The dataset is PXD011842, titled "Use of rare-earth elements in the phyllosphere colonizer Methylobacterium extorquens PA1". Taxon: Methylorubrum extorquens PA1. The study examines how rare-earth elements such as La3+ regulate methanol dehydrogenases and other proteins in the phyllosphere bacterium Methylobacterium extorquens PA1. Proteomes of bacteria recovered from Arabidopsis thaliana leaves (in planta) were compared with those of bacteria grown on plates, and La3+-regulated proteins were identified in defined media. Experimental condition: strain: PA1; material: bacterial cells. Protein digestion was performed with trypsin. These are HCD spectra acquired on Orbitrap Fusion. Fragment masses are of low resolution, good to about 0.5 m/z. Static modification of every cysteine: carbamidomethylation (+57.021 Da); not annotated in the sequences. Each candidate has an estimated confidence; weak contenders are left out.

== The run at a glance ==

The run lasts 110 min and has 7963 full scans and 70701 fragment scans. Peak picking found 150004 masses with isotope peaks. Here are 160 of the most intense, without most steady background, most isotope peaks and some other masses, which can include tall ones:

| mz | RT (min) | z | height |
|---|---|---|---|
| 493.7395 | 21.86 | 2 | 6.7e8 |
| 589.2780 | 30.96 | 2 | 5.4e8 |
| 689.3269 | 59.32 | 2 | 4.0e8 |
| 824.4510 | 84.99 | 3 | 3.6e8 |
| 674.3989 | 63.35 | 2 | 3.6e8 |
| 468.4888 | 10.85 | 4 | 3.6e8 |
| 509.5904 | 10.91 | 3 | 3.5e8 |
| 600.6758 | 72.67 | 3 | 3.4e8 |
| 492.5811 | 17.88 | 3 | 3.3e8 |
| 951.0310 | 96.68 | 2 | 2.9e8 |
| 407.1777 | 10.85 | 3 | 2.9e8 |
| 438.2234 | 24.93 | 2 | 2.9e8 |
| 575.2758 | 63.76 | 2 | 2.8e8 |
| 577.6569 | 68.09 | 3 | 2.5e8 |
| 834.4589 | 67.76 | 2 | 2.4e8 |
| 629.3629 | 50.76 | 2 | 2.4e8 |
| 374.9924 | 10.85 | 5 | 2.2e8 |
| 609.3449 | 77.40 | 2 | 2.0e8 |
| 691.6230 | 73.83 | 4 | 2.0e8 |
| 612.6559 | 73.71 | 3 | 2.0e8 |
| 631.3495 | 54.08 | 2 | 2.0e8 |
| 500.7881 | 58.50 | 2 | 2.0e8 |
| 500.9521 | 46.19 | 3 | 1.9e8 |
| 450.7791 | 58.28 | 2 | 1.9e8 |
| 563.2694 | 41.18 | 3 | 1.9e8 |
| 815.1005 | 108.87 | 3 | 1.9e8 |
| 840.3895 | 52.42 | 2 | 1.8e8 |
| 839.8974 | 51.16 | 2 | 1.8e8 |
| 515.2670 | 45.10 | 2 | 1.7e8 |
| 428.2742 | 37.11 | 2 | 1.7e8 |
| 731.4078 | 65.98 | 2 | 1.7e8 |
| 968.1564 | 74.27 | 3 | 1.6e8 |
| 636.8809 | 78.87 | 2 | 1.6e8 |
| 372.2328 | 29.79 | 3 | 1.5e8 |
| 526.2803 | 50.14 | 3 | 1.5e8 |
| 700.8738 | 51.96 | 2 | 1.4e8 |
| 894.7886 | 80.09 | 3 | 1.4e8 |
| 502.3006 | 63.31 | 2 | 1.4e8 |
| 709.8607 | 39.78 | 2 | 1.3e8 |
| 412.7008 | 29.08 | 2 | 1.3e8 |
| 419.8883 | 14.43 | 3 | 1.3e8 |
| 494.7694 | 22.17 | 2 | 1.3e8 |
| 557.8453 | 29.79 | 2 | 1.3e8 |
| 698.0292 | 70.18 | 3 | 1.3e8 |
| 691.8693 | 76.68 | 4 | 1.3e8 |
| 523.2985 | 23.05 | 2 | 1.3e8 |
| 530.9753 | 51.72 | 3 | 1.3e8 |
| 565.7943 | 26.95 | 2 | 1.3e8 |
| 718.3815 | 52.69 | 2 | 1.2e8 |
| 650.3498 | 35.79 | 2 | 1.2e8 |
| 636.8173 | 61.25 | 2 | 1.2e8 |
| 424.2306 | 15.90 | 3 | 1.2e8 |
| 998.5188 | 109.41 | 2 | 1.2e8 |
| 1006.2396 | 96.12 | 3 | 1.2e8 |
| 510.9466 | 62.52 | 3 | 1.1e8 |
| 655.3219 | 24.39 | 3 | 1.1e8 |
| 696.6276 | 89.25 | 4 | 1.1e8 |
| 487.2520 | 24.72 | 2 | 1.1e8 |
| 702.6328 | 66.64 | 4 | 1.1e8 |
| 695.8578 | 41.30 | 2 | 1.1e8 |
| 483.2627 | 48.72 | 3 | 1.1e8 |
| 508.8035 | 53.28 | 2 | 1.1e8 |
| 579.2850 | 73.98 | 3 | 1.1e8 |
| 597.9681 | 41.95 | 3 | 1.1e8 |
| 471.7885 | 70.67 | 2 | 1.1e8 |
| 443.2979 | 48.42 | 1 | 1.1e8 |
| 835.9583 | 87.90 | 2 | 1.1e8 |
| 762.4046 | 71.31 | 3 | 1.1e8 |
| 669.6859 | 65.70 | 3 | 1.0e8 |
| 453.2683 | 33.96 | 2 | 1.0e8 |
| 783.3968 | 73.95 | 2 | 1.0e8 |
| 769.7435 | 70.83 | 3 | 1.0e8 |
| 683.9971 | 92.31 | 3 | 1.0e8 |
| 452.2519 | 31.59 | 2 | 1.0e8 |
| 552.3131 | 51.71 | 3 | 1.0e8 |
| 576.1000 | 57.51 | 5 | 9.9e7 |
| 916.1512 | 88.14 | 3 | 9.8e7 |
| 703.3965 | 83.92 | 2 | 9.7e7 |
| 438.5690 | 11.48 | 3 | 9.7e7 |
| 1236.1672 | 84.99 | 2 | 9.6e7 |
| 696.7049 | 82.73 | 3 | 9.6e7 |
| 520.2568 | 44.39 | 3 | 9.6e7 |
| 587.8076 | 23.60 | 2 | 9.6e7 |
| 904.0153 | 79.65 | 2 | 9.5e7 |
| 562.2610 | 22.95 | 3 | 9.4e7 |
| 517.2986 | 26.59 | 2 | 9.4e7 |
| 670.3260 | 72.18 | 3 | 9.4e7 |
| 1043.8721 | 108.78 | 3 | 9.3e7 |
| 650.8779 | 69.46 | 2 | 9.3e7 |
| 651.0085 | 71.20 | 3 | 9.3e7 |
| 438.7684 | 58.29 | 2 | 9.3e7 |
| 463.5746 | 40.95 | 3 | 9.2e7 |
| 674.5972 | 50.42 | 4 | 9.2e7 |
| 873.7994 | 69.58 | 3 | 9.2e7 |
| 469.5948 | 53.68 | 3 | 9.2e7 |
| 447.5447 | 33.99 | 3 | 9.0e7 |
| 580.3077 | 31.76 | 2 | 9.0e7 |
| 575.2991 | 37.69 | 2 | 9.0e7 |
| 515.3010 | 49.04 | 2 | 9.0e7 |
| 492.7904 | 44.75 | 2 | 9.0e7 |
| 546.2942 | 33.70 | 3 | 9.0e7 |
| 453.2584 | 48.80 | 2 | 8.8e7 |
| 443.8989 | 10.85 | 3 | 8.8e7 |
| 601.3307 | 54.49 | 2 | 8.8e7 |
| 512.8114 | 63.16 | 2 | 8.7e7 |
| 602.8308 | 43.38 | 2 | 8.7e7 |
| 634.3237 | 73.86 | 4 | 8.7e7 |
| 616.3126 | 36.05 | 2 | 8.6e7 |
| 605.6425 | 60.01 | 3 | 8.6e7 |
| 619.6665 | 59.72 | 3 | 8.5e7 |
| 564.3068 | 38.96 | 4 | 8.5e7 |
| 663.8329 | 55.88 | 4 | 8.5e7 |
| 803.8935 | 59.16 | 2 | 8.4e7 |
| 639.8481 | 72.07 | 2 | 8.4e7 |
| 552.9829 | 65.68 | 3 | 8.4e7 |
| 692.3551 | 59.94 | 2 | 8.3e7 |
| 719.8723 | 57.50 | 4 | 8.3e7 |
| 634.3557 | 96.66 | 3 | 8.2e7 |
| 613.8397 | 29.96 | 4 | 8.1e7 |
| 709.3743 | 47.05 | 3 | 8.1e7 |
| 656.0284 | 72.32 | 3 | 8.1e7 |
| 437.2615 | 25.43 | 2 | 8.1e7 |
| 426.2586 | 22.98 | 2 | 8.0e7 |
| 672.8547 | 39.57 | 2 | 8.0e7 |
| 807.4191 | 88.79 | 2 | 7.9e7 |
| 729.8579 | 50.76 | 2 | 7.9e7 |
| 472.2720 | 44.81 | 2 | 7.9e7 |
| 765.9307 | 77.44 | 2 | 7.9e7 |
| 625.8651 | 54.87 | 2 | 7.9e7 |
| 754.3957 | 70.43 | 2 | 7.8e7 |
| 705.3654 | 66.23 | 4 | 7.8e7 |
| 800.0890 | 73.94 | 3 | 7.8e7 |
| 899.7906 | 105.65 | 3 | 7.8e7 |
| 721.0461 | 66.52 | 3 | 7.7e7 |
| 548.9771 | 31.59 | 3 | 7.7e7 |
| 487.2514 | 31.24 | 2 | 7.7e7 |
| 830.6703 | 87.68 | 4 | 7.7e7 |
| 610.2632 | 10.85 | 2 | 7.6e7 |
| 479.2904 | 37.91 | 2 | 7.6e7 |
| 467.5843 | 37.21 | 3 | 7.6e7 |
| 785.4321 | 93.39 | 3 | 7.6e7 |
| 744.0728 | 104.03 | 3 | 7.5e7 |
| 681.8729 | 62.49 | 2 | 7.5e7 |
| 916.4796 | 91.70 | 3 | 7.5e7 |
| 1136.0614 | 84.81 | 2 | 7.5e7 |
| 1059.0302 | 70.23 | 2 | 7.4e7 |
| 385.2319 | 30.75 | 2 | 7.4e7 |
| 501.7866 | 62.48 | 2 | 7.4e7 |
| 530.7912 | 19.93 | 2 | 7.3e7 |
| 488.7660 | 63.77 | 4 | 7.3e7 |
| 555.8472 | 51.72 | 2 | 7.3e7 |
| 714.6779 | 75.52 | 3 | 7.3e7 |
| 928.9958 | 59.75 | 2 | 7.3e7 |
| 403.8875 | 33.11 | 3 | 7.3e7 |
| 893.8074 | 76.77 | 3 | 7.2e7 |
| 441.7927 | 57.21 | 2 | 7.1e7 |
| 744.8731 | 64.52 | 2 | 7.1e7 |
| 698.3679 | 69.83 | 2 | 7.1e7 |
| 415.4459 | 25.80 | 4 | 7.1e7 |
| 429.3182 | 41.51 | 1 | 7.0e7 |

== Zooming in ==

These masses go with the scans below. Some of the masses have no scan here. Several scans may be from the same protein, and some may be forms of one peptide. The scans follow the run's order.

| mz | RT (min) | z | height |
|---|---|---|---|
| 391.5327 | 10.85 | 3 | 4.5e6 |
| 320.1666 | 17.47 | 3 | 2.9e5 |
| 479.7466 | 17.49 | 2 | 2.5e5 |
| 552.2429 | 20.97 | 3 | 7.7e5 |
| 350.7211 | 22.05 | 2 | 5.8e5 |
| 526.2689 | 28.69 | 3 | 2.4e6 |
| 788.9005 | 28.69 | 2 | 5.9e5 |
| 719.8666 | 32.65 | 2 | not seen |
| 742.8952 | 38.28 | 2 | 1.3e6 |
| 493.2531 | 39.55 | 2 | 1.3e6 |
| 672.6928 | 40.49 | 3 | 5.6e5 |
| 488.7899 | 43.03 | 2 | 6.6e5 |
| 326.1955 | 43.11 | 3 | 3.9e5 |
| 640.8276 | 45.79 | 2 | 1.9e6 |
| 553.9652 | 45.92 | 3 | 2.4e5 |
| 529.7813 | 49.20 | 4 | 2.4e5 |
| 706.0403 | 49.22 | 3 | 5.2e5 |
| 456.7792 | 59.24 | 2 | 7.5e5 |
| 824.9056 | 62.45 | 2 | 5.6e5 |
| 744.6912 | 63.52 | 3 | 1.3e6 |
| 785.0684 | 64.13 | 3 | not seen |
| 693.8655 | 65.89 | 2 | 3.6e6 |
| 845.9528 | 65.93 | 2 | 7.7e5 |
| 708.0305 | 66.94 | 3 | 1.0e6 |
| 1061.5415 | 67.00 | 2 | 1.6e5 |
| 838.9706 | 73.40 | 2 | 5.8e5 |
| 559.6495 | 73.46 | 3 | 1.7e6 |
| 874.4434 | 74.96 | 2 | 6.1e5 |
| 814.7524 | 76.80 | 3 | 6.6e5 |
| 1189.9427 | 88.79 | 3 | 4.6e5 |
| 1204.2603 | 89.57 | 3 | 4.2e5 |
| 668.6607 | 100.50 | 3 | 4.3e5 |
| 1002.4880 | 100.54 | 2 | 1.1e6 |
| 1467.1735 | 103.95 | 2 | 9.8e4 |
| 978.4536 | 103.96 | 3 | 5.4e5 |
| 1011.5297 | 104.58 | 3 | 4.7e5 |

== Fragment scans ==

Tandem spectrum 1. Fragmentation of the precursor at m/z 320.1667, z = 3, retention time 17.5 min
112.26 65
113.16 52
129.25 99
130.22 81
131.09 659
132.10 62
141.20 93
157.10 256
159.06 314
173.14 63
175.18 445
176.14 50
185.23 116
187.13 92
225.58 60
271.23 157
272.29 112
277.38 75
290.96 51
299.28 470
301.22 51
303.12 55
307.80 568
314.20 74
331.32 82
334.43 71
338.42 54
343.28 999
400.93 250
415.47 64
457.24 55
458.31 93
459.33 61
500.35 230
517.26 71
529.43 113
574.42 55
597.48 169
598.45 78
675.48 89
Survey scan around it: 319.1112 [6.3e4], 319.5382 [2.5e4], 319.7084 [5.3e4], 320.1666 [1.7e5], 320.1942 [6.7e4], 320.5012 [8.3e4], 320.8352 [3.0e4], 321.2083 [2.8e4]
Annotated peaks: y1 = 175.18 | y2 = 331.32 | y3 = 517.26 | y4 2+ = 307.80 | y5 2+ = 343.28 | y6 2+ = 400.93 | b4 2+ = 173.14 | y1-H2O = 157.10 | y3-NH3 = 500.35 | b2-H2O = 141.20 | a2 = 131.09
Candidates:
* SADAPWRR | 99%
From: Cobaltochelatase subunit CobT (cobT, A0AAX3WCK7, Methylorubrum extorquens)

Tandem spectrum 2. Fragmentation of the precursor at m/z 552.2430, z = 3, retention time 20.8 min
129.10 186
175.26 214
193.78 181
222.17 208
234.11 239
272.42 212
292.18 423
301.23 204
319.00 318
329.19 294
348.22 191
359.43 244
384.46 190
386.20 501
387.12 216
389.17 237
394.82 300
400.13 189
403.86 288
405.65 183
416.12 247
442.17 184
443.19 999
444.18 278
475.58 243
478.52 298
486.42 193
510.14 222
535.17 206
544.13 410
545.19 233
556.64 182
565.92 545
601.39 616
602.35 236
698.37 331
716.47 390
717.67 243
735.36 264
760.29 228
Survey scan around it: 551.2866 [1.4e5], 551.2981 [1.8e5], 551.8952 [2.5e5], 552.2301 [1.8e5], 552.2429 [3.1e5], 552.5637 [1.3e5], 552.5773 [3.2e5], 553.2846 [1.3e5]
Annotated peaks: -
Candidates: no confident match

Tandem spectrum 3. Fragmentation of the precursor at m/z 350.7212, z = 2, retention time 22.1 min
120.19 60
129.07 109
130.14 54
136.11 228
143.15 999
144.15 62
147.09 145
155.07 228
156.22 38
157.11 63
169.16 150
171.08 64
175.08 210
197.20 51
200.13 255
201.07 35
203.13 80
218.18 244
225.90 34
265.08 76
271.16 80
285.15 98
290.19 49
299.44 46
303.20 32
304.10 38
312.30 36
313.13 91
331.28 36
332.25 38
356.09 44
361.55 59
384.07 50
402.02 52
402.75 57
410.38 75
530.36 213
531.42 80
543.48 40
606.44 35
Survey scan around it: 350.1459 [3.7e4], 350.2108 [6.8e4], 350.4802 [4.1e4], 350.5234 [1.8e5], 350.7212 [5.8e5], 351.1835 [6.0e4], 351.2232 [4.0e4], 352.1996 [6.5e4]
Annotated peaks: y1 = 147.09 | y2 = 218.18 | y3 = 331.28 | y6 = 530.36 | b2 = 171.08 | y1-H2O = 129.07 | y3-H2O = 313.13 | a2 = 143.15 | a4 = 271.16 | a3 or y2-H2O = 200.13 | y6 13C = 531.42
Candidates:
* GIGAAIAK | 85%
From: SDR family oxidoreductase (KEC54_01210, A0AAX3WIH2, Methylorubrum extorquens)

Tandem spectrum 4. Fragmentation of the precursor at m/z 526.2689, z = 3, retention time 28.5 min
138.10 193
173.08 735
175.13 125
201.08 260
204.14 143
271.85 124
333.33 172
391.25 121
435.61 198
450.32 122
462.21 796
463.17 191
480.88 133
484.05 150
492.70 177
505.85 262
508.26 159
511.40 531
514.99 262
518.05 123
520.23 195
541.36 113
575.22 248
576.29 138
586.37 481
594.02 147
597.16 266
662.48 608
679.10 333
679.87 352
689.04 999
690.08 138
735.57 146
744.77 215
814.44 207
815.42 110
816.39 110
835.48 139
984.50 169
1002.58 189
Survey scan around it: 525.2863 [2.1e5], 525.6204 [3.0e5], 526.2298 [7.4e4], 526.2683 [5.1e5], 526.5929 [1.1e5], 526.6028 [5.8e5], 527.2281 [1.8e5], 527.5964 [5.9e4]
Annotated peaks: y1 = 175.13 | y3 = 333.33 | y4 = 462.21 | y5 = 575.22 | y6 = 662.48 | y11 2+ = 597.16 | y13 2+ = 689.04 | b2 = 201.08 | b5 = 541.36 | b8 = 814.44 | b10 = 1002.58 | y13-H2O 2+ = 679.87 | b10-H2O = 984.50 | a2 = 173.08 | y4 13C = 463.17 | b8 13C = 815.42
Candidates:
* AEALRSDATSIEASR | 99%
From: DUF4142 domain-containing protein (TK0001_0432, A0A2N9AI62, Methylorubrum extorquens)

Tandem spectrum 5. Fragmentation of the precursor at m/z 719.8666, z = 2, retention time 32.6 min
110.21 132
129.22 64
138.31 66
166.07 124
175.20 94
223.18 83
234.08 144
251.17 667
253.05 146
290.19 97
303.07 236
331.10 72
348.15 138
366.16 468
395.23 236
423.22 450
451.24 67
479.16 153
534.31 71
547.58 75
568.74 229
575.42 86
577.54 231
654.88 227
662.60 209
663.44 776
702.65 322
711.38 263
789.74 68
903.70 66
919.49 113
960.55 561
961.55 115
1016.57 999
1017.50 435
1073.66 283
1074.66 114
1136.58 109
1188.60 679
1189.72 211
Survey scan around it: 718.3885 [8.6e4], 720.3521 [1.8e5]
Annotated peaks: y1 = 175.20 | y3 = 331.10 | y7 2+ = 395.23 | y9 = 960.55 | y10 = 1073.66 | y11 = 1188.60 | y12 2+ = 663.44 | b2 = 251.17 | b3 = 366.16 | b4 = 479.16 | b3-H2O = 348.15 | a2 = 223.18 | a4 = 451.24 | Imm-H = 110.21 | y9 13C = 961.55 | y10 13C = 1074.66 | y11 13C = 1189.72
Candidates:
* LHDIGNTVEEGVR | 99%
From: Orotidine 5'-phosphate decarboxylase (pyrF, A0A2N9AUU1, Methylorubrum extorquens)

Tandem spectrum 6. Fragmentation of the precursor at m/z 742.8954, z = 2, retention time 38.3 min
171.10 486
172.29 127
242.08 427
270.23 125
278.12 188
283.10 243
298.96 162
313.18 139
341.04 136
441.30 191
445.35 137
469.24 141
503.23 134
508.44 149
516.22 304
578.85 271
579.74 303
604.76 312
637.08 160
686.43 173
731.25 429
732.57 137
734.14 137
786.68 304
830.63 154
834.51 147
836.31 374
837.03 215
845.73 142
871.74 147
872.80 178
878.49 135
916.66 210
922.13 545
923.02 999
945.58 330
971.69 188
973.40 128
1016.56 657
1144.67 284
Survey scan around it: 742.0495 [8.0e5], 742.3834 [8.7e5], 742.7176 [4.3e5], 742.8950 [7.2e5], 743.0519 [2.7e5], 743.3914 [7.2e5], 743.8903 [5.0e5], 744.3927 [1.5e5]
Annotated peaks: y4 = 445.35 | y5 = 516.22 | y7 = 731.25 | y8 = 830.63 | y9 = 945.58 | y10 = 1016.56 | y11 = 1144.67 | b2 = 171.10 | b3 = 242.08 | b4 = 341.04 | b5 = 469.24 | a4 = 313.18 | a5 = 441.30 | precursor-H2O 2+ = 734.14
Candidates:
* AVAVQADVSQAAQAR | 99%
From: a variant or close relative of SDR family oxidoreductase (KEC54_01210, A0AAX3WIH2, Methylorubrum extorquens)

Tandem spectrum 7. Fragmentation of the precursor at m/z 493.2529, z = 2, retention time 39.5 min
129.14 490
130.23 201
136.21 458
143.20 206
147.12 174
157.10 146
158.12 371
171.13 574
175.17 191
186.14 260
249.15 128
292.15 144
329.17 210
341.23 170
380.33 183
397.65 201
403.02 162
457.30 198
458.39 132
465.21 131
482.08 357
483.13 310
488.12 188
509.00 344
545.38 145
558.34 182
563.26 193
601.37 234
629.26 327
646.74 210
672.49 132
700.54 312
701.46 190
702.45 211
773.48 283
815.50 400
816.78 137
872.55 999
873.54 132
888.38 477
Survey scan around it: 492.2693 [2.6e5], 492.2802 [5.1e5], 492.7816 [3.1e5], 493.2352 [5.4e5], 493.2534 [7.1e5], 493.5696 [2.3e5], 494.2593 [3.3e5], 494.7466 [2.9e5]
Annotated peaks: y1 = 147.12 | y3 = 457.30 | y4 = 558.34 | y5 = 629.26 | y6 = 700.54 | y7 = 815.50 | y8 = 872.55 | b2 = 171.13 | y1-H2O = 129.14 | y2-H2O = 292.15 | a2 = 143.20 | Imm-Y = 136.21 | y8 13C = 873.54
Candidates:
* IGDAATFYK | 99%
From: Orotidine 5'-phosphate decarboxylase (pyrF, A0A2N9AUU1, Methylorubrum extorquens)

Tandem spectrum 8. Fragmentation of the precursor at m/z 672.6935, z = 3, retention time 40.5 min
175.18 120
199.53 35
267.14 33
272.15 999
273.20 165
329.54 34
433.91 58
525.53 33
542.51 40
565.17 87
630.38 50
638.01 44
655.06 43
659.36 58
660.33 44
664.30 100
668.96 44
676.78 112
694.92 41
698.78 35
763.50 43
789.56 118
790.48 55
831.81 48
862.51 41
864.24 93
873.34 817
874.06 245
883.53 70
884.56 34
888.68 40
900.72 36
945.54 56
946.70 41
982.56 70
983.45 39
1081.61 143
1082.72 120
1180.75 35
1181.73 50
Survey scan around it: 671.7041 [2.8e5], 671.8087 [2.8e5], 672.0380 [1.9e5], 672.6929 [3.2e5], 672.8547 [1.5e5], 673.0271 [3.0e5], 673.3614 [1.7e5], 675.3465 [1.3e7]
Annotated peaks: y1 = 175.18 | y2 = 272.15 | y6 = 630.38 | y13 2+ = 676.78 | b6 = 565.17 | b7 = 664.30 | b8 = 763.50 | b9 = 862.51 | b18 2+ = 873.34 | b18-H2O 2+ = 864.24
Candidates:
* AAGIDHVVVGRPITGADDPR | 90%
From: a variant or close relative of Orotidine 5'-phosphate decarboxylase (pyrF, A0A2N9AUU1, Methylorubrum extorquens)

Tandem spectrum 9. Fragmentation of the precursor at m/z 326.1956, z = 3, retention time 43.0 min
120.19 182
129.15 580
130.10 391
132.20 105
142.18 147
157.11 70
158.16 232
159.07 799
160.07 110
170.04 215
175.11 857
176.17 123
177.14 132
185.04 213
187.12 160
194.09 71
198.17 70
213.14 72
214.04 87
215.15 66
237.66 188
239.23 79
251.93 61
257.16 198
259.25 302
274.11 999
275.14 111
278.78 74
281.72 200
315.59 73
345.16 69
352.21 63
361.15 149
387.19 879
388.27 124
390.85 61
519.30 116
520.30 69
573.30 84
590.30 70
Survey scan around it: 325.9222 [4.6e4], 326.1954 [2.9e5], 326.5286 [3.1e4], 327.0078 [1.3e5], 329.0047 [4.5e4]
Annotated peaks: y1 = 175.11 | y2 = 274.11 | y3 = 387.19 | y4 = 573.30 | y5 2+ = 361.15 | b3 = 257.16 | b3 2+ = 129.15 | b5 = 590.30 | y1-H2O = 157.11 | b3-H2O = 239.23 | Imm-F = 120.19 | Imm-W = 159.07 | y3 13C = 388.27
Candidates:
* AKGFWIVR | 99%
From: Orotidine 5'-phosphate decarboxylase (pyrF, A0A2N9AUU1, Methylorubrum extorquens)

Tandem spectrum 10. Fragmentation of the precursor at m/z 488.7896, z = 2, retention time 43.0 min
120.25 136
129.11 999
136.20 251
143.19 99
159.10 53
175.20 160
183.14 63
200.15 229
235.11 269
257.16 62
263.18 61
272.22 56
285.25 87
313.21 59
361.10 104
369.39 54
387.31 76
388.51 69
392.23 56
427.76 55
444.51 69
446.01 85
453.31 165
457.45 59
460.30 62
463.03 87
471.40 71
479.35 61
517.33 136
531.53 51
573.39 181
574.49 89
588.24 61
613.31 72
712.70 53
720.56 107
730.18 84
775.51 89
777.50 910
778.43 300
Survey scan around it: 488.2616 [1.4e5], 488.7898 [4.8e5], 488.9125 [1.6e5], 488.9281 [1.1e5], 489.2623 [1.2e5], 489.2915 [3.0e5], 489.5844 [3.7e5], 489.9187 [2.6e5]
Same neutral mass as scan 9, at another charge and at about the same time. Shared peaks include that scan's y1, y4 and y5 2+.
Annotated peaks: y1 = 175.20 | y4 = 573.39 | y5 = 720.56 | y5 2+ = 361.10 | y6 = 777.50 | y7 2+ = 453.31 | b2 = 200.15 | y3-H2O = 369.39 | b2-NH3 = 183.14 | Imm-F = 120.25 | Imm-W = 159.10 | y4 13C = 574.49 | y6 13C = 778.43
Candidates:
* AKGFWIVR | 99%
From: Orotidine 5'-phosphate decarboxylase (pyrF, A0A2N9AUU1, Methylorubrum extorquens)

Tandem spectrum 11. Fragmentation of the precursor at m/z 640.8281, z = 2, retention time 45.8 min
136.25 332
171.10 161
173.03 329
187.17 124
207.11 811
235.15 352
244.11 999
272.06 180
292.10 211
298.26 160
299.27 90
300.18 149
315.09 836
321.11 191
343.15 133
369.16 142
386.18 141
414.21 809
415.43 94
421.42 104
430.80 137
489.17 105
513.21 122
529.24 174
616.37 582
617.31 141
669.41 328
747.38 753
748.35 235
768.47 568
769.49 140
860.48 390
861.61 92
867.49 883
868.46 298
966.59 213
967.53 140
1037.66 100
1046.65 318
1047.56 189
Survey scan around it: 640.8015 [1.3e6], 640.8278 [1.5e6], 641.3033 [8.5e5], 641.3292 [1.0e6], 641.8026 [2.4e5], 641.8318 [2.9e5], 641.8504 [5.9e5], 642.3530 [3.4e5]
Annotated peaks: y3 = 321.11 | y6 = 669.41 | y7 = 768.47 | y8 = 867.49 | y9 = 966.59 | y10 = 1037.66 | b2 = 173.03 | b3 = 244.11 | b4 = 315.09 | b5 = 414.21 | b6 = 513.21 | b11 = 1047.56 | a5 = 386.18 | Imm-Y = 136.25 | y7 13C = 769.49 | y8 13C = 868.46 | y9 13C = 967.53
Candidates:
* DGAAVVVNYASSK | 99%
From: SDR family oxidoreductase (KEC54_01210, A0AAX3WIH2, Methylorubrum extorquens)

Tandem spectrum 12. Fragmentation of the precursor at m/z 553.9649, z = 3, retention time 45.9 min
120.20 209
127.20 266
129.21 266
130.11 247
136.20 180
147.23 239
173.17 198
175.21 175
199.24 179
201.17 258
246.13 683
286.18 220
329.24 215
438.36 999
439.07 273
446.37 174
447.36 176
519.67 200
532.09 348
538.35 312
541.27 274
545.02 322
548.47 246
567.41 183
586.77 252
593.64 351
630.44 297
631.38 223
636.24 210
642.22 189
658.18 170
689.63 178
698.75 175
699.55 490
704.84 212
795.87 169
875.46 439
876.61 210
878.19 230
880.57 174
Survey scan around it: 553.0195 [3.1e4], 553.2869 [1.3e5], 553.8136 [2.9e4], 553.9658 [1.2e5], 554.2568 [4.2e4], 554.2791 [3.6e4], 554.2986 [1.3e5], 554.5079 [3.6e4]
Annotated peaks: y1 = 147.23 | y2 = 246.13 | y8 = 875.46 | y8 2+ = 438.36 | y10 2+ = 538.35 | b3 = 329.24 | y1-H2O = 129.21 | Imm-F = 120.20 | y8 13C = 876.61
Candidates:
* QSLQQSLPGGRFDVK | 80%
From: Putative pilus assembly protein putative (KEC54_14070, A0A2N9ARQ1, Methylorubrum extorquens), if the peptide is right

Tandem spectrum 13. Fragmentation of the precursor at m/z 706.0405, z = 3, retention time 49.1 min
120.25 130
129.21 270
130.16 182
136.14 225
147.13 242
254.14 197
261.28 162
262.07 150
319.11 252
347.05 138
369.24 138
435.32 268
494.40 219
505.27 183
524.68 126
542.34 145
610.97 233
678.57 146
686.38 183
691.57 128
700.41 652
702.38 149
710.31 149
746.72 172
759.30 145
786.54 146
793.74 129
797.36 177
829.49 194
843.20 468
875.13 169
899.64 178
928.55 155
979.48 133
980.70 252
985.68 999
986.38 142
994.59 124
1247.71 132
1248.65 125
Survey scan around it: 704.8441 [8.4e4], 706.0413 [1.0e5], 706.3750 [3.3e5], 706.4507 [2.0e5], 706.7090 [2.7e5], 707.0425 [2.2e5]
Annotated peaks: y1 = 147.13 | y2 = 262.07 | y3 = 319.11 | y8 2+ = 435.32 | y18 2+ = 980.70 | b2 = 254.14 | b3 = 369.24 | b6 = 710.31 | b12 2+ = 702.38 | b14 2+ = 786.54 | b14 3+ = 524.68 | b15 2+ = 843.20 | b16 2+ = 899.64 | b18 2+ = 985.68 | precursor-H2O 3+ = 700.41 | Imm-Y = 136.14
Candidates:
* RPDIEVTYASDRPALIGDK | 99%
From: Cobaltochelatase subunit CobT (cobT, A0AAX3WCK7, Methylorubrum extorquens)

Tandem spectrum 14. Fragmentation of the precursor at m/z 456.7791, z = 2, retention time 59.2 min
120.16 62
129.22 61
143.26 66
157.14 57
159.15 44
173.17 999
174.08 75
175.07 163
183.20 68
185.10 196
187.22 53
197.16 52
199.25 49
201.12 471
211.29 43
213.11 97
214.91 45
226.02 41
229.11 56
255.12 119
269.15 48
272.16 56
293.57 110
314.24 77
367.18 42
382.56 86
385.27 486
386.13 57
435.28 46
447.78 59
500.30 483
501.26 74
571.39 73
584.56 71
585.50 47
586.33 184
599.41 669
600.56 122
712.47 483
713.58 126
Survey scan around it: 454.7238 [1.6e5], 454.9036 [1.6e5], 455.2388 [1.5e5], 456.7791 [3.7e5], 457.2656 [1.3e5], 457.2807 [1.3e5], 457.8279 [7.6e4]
Annotated peaks: y1 = 175.07 | y2 = 272.16 | y3 = 385.27 | y4 = 500.30 | y5 = 599.41 | y6 = 712.47 | b2 = 201.12 | b3 = 314.24 | y1-H2O = 157.14 | y2-NH3 = 255.12 | y3-H2O = 367.18 | b2-H2O = 183.20 | a2 = 173.17 | precursor-H2O 2+ = 447.78 | y3 13C = 386.13 | y4 13C = 501.26 | y5 13C = 600.56 | y6 13C = 713.58
Candidates:
* SLIVDLPR | 99%
From: Putative pilus assembly protein putative (KEC54_14070, A0A2N9ARQ1, Methylorubrum extorquens)

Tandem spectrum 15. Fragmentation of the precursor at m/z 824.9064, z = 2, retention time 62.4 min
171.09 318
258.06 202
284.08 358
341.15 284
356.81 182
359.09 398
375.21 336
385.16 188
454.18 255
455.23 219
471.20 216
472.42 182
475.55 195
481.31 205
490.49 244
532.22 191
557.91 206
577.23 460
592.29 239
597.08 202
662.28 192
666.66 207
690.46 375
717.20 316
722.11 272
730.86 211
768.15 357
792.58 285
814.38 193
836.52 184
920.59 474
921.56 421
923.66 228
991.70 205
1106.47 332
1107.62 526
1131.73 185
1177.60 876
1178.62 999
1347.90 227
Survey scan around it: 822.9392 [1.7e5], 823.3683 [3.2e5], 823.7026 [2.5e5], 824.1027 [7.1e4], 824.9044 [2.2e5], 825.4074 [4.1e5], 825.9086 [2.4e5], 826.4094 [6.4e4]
Annotated peaks: y3 = 375.21 | y4 = 490.49 | y5 = 577.23 | y6 = 690.46 | y8 = 920.59 | y9 = 991.70 | y10 = 1106.47 | y11 = 1177.60 | y13 = 1347.90 | y14 2+ = 730.86 | b4 = 359.09 | y14-H2O 2+ = 722.11 | b2-H2O = 171.09 | b3-H2O = 284.08 | b4-H2O = 341.15 | b5-H2O = 454.18 | a12 = 1131.73
Candidates:
* TSLGLADAETLSDEAR | 99%
From: Uncharacterized protein (BK022_00780, A0A1S1PAQ3, Methylorubrum extorquens)

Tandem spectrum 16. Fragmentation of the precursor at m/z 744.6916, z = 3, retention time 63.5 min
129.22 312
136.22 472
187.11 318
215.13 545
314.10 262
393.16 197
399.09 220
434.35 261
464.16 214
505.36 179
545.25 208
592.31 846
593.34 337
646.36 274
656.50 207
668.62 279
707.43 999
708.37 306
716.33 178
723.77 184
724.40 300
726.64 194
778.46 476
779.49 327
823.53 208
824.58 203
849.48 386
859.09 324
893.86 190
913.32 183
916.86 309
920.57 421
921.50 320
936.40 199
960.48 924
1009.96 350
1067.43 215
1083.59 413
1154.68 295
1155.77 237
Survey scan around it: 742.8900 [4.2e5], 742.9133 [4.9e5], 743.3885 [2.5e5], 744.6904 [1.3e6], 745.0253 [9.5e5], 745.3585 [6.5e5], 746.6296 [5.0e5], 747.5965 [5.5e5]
Annotated peaks: y3 = 393.16 | y6 = 592.31 | y7 = 707.43 | y8 = 778.46 | y9 = 849.48 | y11 = 1083.59 | y12 = 1154.68 | y14 2+ = 723.77 | y16 2+ = 823.53 | y17 2+ = 859.09 | y18 2+ = 916.86 | y20 2+ = 1009.96 | y21 2+ = 1067.43 | b2 = 215.13 | b3 = 314.10 | b7 = 716.33 | a2 = 187.11 | y10 or b19 2+ = 920.57 | Imm-Y = 136.22 | y6 13C = 593.34 | y7 13C = 708.37 | y12 13C = 1155.77
Candidates:
* VDVSDAEAYKAYAAAN(deam)GAAFAR | 98%
From: Orotidine 5'-phosphate decarboxylase (pyrF, A0A2N9AUU1, Methylorubrum extorquens)

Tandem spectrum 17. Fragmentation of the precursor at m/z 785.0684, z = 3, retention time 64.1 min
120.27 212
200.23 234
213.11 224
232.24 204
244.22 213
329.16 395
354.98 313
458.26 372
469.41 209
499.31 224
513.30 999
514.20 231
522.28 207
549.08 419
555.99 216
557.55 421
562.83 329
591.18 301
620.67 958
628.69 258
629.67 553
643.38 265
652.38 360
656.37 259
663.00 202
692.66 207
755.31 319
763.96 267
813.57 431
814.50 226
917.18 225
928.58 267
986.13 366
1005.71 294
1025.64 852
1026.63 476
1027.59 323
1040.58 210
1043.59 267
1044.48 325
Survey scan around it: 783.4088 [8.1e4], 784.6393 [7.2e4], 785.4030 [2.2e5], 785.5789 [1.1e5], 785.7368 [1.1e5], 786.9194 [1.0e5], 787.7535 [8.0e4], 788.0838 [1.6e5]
Annotated peaks: y2 = 232.24 | y4 = 458.26 | y5 = 557.55 | y8 = 813.57 | y9 = 928.58 | y10 = 1025.64 | y11 2+ = 549.08 | b9 = 1043.59 | b9 2+ = 522.28 | b11 2+ = 629.67 | a2 = 200.23 | Imm-F = 120.27 | y8 13C = 814.50 | y10 13C = 1026.63
Candidates:
* QVQRPDDGFVDAPDGQAVLLGR | 90%
From: Putative pilus assembly protein putative (KEC54_14070, A0A2N9ARQ1, Methylorubrum extorquens)

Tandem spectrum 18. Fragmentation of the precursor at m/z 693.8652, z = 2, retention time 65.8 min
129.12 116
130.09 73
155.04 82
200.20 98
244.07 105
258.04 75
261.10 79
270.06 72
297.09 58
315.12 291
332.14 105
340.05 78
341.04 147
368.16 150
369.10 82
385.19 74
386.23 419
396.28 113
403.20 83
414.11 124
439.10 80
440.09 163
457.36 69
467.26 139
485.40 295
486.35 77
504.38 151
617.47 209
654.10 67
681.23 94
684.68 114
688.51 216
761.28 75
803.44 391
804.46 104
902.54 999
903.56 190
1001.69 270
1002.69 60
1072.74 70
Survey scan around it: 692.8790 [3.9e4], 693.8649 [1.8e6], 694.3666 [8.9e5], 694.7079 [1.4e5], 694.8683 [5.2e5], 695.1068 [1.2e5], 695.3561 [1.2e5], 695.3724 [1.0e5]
Annotated peaks: y3 = 261.10 | y4 = 332.14 | y5 = 403.20 | y6 = 504.38 | y7 = 617.47 | y8 = 688.51 | y9 = 803.44 | y10 = 902.54 | y11 = 1001.69 | y12 = 1072.74 | b2 = 129.12 | b3 = 200.20 | b4 = 315.12 | b5 = 386.23 | b6 = 485.40 | y5-H2O = 385.19 | b4-H2O = 297.09 | b5-H2O = 368.16 | b6-H2O = 467.26 | b8-H2O = 681.23 | a6 = 457.36 | precursor-H2O 2+ = 684.68 | y9 13C = 804.46 | y10 13C = 903.56 | y11 13C = 1002.69
Candidates:
* AGADAVVDAITAAGGK | 99%
From: SDR family oxidoreductase (KEC54_01210, A0AAX3WIH2, Methylorubrum extorquens)

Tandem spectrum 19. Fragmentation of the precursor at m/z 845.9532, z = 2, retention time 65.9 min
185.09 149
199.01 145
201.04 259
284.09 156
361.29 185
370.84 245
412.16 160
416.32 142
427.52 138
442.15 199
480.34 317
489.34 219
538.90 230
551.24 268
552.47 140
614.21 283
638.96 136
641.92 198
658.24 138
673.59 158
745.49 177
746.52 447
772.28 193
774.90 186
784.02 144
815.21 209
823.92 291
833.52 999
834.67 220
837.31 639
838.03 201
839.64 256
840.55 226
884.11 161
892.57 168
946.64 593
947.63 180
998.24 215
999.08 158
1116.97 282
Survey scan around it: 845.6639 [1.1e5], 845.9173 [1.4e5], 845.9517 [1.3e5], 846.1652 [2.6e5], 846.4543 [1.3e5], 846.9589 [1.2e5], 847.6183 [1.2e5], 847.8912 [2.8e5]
Annotated peaks: y3 = 361.29 | y4 = 489.34 | y7 = 746.52 | y8 = 833.52 | y9 = 946.64 | b2 = 201.04 | b8 = 745.49 | precursor-H2O 2+ = 837.31 | y8 13C = 834.67 | y9 13C = 947.63
Candidates:
* SLTSADGLISGTVQSVR | 90%
From: Basal-body rod modification protein FlgD (Mchl_0699, B7KZ90, Methylorubrum extorquens)

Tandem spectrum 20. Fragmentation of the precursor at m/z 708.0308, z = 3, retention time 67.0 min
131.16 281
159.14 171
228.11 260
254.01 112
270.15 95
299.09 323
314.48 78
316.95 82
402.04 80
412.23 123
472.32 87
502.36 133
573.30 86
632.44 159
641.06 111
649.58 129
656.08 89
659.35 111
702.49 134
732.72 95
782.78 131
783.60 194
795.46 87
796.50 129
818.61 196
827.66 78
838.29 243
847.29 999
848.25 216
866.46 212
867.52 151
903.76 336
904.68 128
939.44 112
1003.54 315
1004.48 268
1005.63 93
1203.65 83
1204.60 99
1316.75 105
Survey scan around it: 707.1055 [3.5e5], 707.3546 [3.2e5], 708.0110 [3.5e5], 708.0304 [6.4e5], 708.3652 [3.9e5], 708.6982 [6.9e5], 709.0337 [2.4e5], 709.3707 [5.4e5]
Annotated peaks: y5 = 632.44 | y5 2+ = 316.95 | y6 = 795.46 | y7 = 866.46 | y8 = 1003.54 | y10 = 1203.65 | y10 3+ = 402.04 | y11 = 1316.75 | y12 2+ = 732.72 | y13 2+ = 782.78 | y14 2+ = 818.61 | y15 2+ = 847.29 | y16 2+ = 903.76 | y17 2+ = 939.44 | b2 = 159.14 | b8 = 659.35 | b3-H2O = 228.11 | b4-H2O = 299.09 | b5-H2O = 412.23 | a2 = 131.16 | y7 13C = 867.52
Candidates:
* SASALGATFLTVHAYPQTMR | 99%
From: Orotidine 5'-phosphate decarboxylase (pyrF, A0A2N9AUU1, Methylorubrum extorquens)

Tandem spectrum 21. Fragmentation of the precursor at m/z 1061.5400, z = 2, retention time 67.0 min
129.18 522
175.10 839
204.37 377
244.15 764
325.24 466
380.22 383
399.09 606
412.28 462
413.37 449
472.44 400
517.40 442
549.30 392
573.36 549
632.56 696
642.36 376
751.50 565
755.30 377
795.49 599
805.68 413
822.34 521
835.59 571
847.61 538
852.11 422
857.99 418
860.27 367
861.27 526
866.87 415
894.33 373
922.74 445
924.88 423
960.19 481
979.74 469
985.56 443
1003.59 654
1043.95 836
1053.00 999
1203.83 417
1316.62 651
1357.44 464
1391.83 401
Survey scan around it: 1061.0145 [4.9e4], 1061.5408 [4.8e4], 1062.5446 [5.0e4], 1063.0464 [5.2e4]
The same neutral mass as scan 20, at another charge and at about the same time. Recurring here: scan 20's y5, y6, y8, y10 and y11.
Annotated peaks: y1 = 175.10 | y5 = 632.56 | y6 = 795.49 | y8 = 1003.59 | y10 = 1203.83 | y11 = 1316.62 | b5-H2O = 412.28 | precursor-H2O 2+ = 1053.00
Candidates:
* SASALGATFLTVHAYPQTMR | 90%
From: Orotidine 5'-phosphate decarboxylase (pyrF, A0A2N9AUU1, Methylorubrum extorquens)

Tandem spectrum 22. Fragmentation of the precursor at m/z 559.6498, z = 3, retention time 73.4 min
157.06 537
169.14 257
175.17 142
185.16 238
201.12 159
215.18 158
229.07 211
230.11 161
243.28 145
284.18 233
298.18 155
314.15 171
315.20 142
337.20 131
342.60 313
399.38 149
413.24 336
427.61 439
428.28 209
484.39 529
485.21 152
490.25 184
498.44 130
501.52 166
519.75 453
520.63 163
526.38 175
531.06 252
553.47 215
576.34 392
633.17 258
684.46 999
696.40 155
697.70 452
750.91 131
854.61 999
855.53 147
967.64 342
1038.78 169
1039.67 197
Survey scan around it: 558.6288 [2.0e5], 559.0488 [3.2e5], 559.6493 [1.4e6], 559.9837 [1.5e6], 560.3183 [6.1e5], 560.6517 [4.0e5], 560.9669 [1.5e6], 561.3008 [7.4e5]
Annotated peaks: y1 = 175.17 | y4 = 490.25 | y5 2+ = 314.15 | y6 = 684.46 | y7 2+ = 399.38 | y8 = 854.61 | y8 2+ = 427.61 | y9 = 967.64 | y9 2+ = 484.39 | y10 = 1038.78 | y10 2+ = 519.75 | y11 2+ = 576.34 | y12 2+ = 633.17 | y13 2+ = 697.70 | y15 3+ = 531.06 | b2 = 185.16 | b3 = 284.18 | b4 = 413.24 | b5 = 526.38 | a2 or y1-H2O = 157.06 | y14 3+ or a5 = 498.44 | y8 13C = 855.53
Candidates:
* SPVELLAIGIGHDVTR | 99%
From: Cobaltochelatase subunit CobT (cobT, A0AAX3WCK7, Methylorubrum extorquens)

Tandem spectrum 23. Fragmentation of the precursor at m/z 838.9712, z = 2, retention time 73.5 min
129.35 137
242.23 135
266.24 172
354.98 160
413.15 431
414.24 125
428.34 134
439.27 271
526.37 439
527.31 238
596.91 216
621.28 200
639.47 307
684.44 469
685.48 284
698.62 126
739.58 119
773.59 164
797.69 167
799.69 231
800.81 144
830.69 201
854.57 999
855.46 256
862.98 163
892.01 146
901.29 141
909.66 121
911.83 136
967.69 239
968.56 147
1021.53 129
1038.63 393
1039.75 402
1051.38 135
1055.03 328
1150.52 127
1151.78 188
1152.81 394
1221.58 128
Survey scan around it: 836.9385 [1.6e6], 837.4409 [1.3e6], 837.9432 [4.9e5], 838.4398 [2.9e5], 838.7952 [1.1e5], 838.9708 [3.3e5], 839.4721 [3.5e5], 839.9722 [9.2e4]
The same neutral mass as scan 22, at another charge and at about the same time. The peaks in common include that scan's b4, b5, y6, y8, y9 and y10.
Annotated peaks: y6 = 684.44 | y7 = 797.69 | y8 = 854.57 | y9 = 967.69 | y10 = 1038.63 | y11 = 1151.78 | b4 = 413.15 | b5 = 526.37 | b6 = 639.47 | y10-NH3 = 1021.53 | b3-H2O = 266.24 | b4 13C = 414.24 | y8 13C = 855.46 | y9 13C = 968.56
Candidates:
* SPVELLAIGIGHDVTR | 90%
From: Cobaltochelatase subunit CobT (cobT, A0AAX3WCK7, Methylorubrum extorquens)

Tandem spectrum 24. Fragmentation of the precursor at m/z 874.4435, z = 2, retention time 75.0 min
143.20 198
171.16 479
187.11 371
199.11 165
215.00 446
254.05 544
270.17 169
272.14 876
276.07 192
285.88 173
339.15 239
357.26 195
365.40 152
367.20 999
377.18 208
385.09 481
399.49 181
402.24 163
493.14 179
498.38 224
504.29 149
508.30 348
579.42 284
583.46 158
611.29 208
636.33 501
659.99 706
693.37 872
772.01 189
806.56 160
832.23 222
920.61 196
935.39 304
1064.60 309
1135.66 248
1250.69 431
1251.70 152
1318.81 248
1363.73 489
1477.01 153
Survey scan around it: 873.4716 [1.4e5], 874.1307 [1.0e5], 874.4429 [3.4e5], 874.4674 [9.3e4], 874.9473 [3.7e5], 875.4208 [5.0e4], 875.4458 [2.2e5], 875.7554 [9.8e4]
Annotated peaks: y2 = 276.07 | y3 = 377.18 | y4 = 508.30 | y5 = 579.42 | y6 = 636.33 | y7 = 693.37 | y8 = 806.56 | y9 = 935.39 | y10 = 1064.60 | y11 = 1135.66 | y12 = 1250.69 | y13 = 1363.73 | y14 = 1477.01 | b2 = 171.16 | b3 = 272.14 | b4 = 385.09 | b5 = 498.38 | b3-H2O = 254.05 | b4-H2O = 367.20 | a2 = 143.20 | a4 = 357.26 | y12 13C = 1251.70
Candidates:
* AVTIIDAEELGGAMTEK | 99%
From: Cobaltochelatase subunit CobT (cobT, A0AAX3WCK7, Methylorubrum extorquens)

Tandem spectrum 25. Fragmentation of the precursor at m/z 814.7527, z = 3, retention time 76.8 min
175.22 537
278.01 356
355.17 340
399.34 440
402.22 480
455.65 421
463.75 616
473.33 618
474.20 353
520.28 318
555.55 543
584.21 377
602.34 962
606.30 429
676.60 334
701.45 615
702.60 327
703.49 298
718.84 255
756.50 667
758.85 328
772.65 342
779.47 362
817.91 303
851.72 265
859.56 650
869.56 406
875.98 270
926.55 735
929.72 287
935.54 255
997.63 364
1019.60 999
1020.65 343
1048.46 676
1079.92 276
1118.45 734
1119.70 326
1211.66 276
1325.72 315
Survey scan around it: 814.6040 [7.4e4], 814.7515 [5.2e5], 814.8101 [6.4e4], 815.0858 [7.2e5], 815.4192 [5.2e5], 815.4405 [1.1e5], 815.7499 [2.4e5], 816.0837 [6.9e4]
Annotated peaks: y1 = 175.22 | y4 = 402.22 | y5 = 473.33 | y6 = 602.34 | y7 = 701.45 | y8 = 772.65 | y9 = 859.56 | y10 = 1019.60 | y15 2+ = 758.85 | b7 = 756.50 | b8 = 869.56 | b9 = 926.55 | b9 2+ = 463.75 | b10 2+ = 520.28 | b12 = 1211.66 | b12 2+ = 606.30 | y10 13C = 1020.65
Candidates:
* RAEQAAEIGIDGIVCSAVEAGAVR | 99%
From: Orotidine 5'-phosphate decarboxylase (pyrF, A0A2N9AUU1, Methylorubrum extorquens)

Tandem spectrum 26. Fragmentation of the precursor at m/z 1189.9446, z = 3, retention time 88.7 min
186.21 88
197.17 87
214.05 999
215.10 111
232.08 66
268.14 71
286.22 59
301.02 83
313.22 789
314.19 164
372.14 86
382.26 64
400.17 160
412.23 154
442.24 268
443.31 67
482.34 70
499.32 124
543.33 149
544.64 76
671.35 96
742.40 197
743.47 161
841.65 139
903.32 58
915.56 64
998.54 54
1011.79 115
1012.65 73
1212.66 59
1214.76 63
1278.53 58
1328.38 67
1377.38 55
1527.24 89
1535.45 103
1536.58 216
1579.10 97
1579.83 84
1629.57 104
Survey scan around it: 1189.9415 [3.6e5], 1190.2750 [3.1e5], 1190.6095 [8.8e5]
Annotated peaks: y2 = 232.08 | y4 = 442.24 | y5 = 543.33 | y6 = 671.35 | y7 = 742.40 | y7 2+ = 372.14 | y8 = 841.65 | y31 2+ = 1535.45 | y32 2+ = 1579.10 | b2 = 214.05 | b3 = 313.22 | b4 = 412.23 | b5 = 499.32 | b9 = 915.56 | b2-NH3 = 197.17 | b5-NH3 = 482.34 | a2 = 186.21 | y4 13C = 443.31
Candidates:
* VNVVSPGYVVTEGTHTAGIAGSEMEAGLVAQTPLGR | 90%
From: SDR family oxidoreductase (KEC54_01210, A0AAX3WIH2, Methylorubrum extorquens)

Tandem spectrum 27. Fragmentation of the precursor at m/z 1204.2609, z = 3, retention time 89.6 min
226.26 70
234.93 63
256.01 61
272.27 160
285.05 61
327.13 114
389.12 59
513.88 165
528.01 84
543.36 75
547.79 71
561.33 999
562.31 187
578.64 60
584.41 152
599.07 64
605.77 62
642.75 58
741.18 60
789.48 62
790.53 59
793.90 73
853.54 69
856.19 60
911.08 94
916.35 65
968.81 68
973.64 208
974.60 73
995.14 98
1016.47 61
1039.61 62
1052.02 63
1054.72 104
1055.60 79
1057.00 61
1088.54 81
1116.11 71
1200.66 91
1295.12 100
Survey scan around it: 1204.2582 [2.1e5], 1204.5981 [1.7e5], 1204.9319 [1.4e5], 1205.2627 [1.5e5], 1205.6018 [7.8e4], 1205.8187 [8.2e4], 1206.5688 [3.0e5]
Annotated peaks: y6 = 561.33 | y8 = 789.48 | y10 = 973.64 | b11 = 1054.72 | b11 2+ = 528.01 | b12 2+ = 584.41 | y6-H2O = 543.36 | y6 13C = 562.31 | y10 13C = 974.60 | b11 13C = 1055.60
Candidates:
* ALQKGGAEADILVIEGYDGPQPVVSEPSPMPGTASE at M+1 | 60%
From: Orotidine 5'-phosphate decarboxylase (pyrF, A0A2N9AUU1, Methylorubrum extorquens), if the peptide is right

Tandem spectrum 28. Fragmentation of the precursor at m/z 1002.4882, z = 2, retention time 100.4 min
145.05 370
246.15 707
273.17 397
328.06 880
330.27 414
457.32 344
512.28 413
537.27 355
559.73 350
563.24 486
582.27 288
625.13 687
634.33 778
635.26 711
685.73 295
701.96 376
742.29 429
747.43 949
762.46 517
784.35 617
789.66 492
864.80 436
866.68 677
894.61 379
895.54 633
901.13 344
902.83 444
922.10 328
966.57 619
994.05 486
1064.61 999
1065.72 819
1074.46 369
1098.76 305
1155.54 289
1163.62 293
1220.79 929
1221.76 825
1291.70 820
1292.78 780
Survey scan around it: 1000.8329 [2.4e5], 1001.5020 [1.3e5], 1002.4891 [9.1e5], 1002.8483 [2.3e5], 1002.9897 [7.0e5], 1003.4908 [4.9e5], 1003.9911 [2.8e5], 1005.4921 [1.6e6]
Annotated peaks: y2 = 246.15 | y5 = 563.24 | y6 = 634.33 | y7 = 747.43 | y8 = 894.61 | y10 = 1064.61 | y11 = 1163.62 | y12 = 1220.79 | y13 = 1291.70 | y17 2+ = 866.68 | b2 = 145.05 | b3 = 273.17 | b8 = 784.35 | b6-H2O = 582.27 | y10 13C = 1065.72 | y12 13C = 1221.76 | y13 13C = 1292.78
Candidates:
* SGQPDDIAGVVAFLASDDAR | 99%
From: SDR family oxidoreductase (KEC54_01210, A0AAX3WIH2, Methylorubrum extorquens)

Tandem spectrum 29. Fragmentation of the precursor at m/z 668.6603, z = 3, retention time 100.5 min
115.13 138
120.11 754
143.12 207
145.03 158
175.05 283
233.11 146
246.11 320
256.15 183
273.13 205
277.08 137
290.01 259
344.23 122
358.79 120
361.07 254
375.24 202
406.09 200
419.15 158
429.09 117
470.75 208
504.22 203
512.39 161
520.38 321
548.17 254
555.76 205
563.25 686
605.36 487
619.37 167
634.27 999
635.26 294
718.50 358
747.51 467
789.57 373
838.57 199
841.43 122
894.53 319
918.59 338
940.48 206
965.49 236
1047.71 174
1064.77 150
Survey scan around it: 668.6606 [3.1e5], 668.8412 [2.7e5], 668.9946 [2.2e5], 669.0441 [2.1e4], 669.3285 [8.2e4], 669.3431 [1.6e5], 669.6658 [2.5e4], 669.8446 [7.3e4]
Same neutral mass as scan 28, at another charge and at about the same time. Shared peaks include scan 28's b2, b3, y2, y5, y6, y7 and y8.
Annotated peaks: y1 = 175.05 | y2 = 246.11 | y3 = 361.07 | y5 = 563.25 | y6 = 634.27 | y7 = 747.51 | y8 = 894.53 | y9 = 965.49 | b2 = 145.03 | b3 = 273.13 | b9 = 841.43 | b10 = 940.48 | b10 2+ = 470.75 | b11 2+ = 520.38 | b12 2+ = 555.76 | y3-NH3 = 344.23 | b3-NH3 = 256.15 | Imm-F = 120.11 | y6 13C = 635.26
Candidates:
* SGQPDDIAGVVAFLASDDAR | 99%
From: SDR family oxidoreductase (KEC54_01210, A0AAX3WIH2, Methylorubrum extorquens)

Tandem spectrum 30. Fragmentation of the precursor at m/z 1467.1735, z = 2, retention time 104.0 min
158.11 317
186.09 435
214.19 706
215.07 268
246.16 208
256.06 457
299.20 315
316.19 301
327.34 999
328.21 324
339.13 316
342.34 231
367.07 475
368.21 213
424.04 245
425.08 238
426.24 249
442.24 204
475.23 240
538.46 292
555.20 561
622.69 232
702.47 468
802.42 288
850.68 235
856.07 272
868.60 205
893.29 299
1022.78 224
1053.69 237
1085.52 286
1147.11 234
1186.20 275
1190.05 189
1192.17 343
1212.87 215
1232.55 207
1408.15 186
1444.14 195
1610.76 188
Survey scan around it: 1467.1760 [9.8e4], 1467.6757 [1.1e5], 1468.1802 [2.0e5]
Annotated peaks: y2 = 246.16 | y9 = 1053.69 | y20 2+ = 1190.05 | b2 = 214.19 | b3 = 327.34 | b4 = 426.24 | b5 = 555.20 | b6 = 702.47 | y3-NH3 = 316.19 | b5-NH3 = 538.46 | b8-H2O = 868.60 | a2 = 186.09 | a3 = 299.20
Candidates:
* NVIVEFPSYDDALACWNSDLYQSAR | 90%
From: Orotidine 5'-phosphate decarboxylase (pyrF, A0A2N9AUU1, Methylorubrum extorquens)

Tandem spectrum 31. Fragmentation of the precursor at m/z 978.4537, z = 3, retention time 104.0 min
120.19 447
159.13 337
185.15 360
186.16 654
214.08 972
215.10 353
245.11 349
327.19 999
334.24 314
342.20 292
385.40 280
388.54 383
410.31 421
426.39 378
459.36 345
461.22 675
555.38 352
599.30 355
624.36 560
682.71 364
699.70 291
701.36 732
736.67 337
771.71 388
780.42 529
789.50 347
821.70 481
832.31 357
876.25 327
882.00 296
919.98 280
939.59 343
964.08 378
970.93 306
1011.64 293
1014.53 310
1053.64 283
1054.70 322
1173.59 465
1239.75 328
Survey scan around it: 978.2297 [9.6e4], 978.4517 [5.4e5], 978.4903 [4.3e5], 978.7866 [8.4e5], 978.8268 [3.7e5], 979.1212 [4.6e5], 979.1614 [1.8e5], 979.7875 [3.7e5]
Same neutral mass as scan 30, at another charge and at about the same time. Recurring here: scan 30's b2, b3, b4, b5 and y9.
Annotated peaks: y4 = 461.22 | y5 = 624.36 | y8 = 939.59 | y9 = 1053.64 | y10 = 1239.75 | b2 = 214.08 | b3 = 327.19 | b4 = 426.39 | b5 = 555.38 | a2 = 186.16 | Imm-F = 120.19 | Imm-W = 159.13
Candidates:
* NVIVEFPSYDDALACWNSDLYQSAR | 90%
From: Orotidine 5'-phosphate decarboxylase (pyrF, A0A2N9AUU1, Methylorubrum extorquens)

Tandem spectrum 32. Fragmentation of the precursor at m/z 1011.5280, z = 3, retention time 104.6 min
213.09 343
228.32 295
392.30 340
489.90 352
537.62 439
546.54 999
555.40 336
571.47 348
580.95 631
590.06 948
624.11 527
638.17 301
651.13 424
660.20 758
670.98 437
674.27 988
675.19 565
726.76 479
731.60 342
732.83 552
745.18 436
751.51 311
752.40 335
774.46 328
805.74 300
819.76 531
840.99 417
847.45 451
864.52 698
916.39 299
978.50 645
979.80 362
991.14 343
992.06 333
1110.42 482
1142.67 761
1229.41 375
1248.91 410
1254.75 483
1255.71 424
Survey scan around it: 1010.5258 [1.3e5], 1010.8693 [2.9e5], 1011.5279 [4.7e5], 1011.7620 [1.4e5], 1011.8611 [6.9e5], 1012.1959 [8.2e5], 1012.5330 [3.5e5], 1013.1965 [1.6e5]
Annotated peaks: y4 = 392.30 | y5 = 555.40 | y11 2+ = 571.47 | y12 = 1254.75 | b7 = 638.17 | b8 = 751.51 | b9 = 864.52 | b10 = 978.50 | b10 2+ = 489.90 | b11 2+ = 546.54 | b12 2+ = 590.06 | b15 2+ = 732.83 | y12 13C = 1255.71
Candidates:
* HLGEGGSIINISSVVTDVLMPTSAVYSGTK | 90%
From: SDR family oxidoreductase (KEC54_01210, A0AAX3WIH2, Methylorubrum extorquens)

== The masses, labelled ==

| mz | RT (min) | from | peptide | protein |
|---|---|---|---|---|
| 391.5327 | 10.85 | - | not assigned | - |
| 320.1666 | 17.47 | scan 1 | SADAPWRR | cobT |
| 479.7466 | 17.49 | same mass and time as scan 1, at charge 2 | SADAPWRR | cobT |
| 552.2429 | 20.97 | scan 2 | not assigned | - |
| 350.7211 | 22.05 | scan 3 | GIGAAIAK | SDR family oxidoreductase (A0AAX3WIH2) |
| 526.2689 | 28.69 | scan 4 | AEALRSDATSIEASR | DUF4142 domain-containing protein (A0A2N9AI62) |
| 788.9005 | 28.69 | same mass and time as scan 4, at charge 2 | AEALRSDATSIEASR | DUF4142 domain-containing protein (A0A2N9AI62) |
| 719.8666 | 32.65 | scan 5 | LHDIGNTVEEGVR | pyrF |
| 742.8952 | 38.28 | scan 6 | AVAVQADVSQAAQAR | a variant or close relative of SDR family oxidoreductase (A0AAX3WIH2) |
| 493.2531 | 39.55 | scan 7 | IGDAATFYK | pyrF |
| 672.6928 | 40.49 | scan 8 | AAGIDHVVVGRPITGADDPR | a variant or close relative of pyrF |
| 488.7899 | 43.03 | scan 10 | AKGFWIVR | pyrF |
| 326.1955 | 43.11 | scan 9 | AKGFWIVR | pyrF |
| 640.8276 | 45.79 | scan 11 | DGAAVVVNYASSK | SDR family oxidoreductase (A0AAX3WIH2) |
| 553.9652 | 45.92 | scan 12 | QSLQQSLPGGRFDVK (uncertain) | Putative pilus assembly protein putative (A0A2N9ARQ1), if the peptide is right |
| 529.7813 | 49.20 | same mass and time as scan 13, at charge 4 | RPDIEVTYASDRPALIGDK | cobT |
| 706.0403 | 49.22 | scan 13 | RPDIEVTYASDRPALIGDK | cobT |
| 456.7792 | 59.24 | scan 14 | SLIVDLPR | Putative pilus assembly protein putative (A0A2N9ARQ1) |
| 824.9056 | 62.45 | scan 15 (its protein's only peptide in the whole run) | TSLGLADAETLSDEAR | Uncharacterized protein (A0A1S1PAQ3) (rests on one peptide) |
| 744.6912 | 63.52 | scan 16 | VDVSDAEAYKAYAAAN(deam)GAAFAR | pyrF |
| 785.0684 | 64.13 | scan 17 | QVQRPDDGFVDAPDGQAVLLGR | Putative pilus assembly protein putative (A0A2N9ARQ1) |
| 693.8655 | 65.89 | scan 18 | AGADAVVDAITAAGGK | SDR family oxidoreductase (A0AAX3WIH2) |
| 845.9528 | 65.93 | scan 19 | SLTSADGLISGTVQSVR | Basal-body rod modification protein FlgD (B7KZ90) |
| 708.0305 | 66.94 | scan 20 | SASALGATFLTVHAYPQTMR | pyrF |
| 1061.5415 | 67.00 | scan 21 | SASALGATFLTVHAYPQTMR | pyrF |
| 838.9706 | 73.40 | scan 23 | SPVELLAIGIGHDVTR | cobT |
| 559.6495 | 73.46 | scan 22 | SPVELLAIGIGHDVTR | cobT |
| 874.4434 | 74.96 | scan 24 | AVTIIDAEELGGAMTEK | cobT |
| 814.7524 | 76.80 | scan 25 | RAEQAAEIGIDGIVCSAVEAGAVR | pyrF |
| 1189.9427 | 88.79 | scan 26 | VNVVSPGYVVTEGTHTAGIAGSEMEAGLVAQTPLGR | SDR family oxidoreductase (A0AAX3WIH2) |
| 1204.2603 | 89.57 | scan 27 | ALQKGGAEADILVIEGYDGPQPVVSEPSPMPGTASE at M+1 (uncertain) | pyrF, if the peptide is right |
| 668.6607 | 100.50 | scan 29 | SGQPDDIAGVVAFLASDDAR | SDR family oxidoreductase (A0AAX3WIH2) |
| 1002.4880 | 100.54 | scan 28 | SGQPDDIAGVVAFLASDDAR | SDR family oxidoreductase (A0AAX3WIH2) |
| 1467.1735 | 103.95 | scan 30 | NVIVEFPSYDDALACWNSDLYQSAR | pyrF |
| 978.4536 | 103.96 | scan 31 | NVIVEFPSYDDALACWNSDLYQSAR | pyrF |
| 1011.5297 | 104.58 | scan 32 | HLGEGGSIINISSVVTDVLMPTSAVYSGTK | SDR family oxidoreductase (A0AAX3WIH2) |

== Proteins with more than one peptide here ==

- Scans 1, 13, 22, 23 and 24: 4 peptides of Cobaltochelatase subunit CobT (cobT, A0AAX3WCK7, Methylorubrum extorquens). These scans cover residues 34-52, 491-498, 575-590 and 595-611 of its 635 residues.
- Scans 3, 6, 11, 18, 26, 28, 29 and 32: 7 peptides of SDR family oxidoreductase (KEC54_01210, A0AAX3WIH2, Methylorubrum extorquens) or of its close relatives.
- Scans 5, 7, 8, 9, 10, 16, 20, 21, 25, 30 and 31: 8 peptides of Orotidine 5'-phosphate decarboxylase (pyrF, A0A2N9AUU1, Methylorubrum extorquens) or of its close relatives. Scan 27 may belong here too.
- Scans 14 and 17: 2 peptides of Putative pilus assembly protein putative (KEC54_14070, A0A2N9ARQ1, Methylorubrum extorquens). These scans cover residues 62-69 and 455-476 of its 502 residues. Scan 12 may belong here too.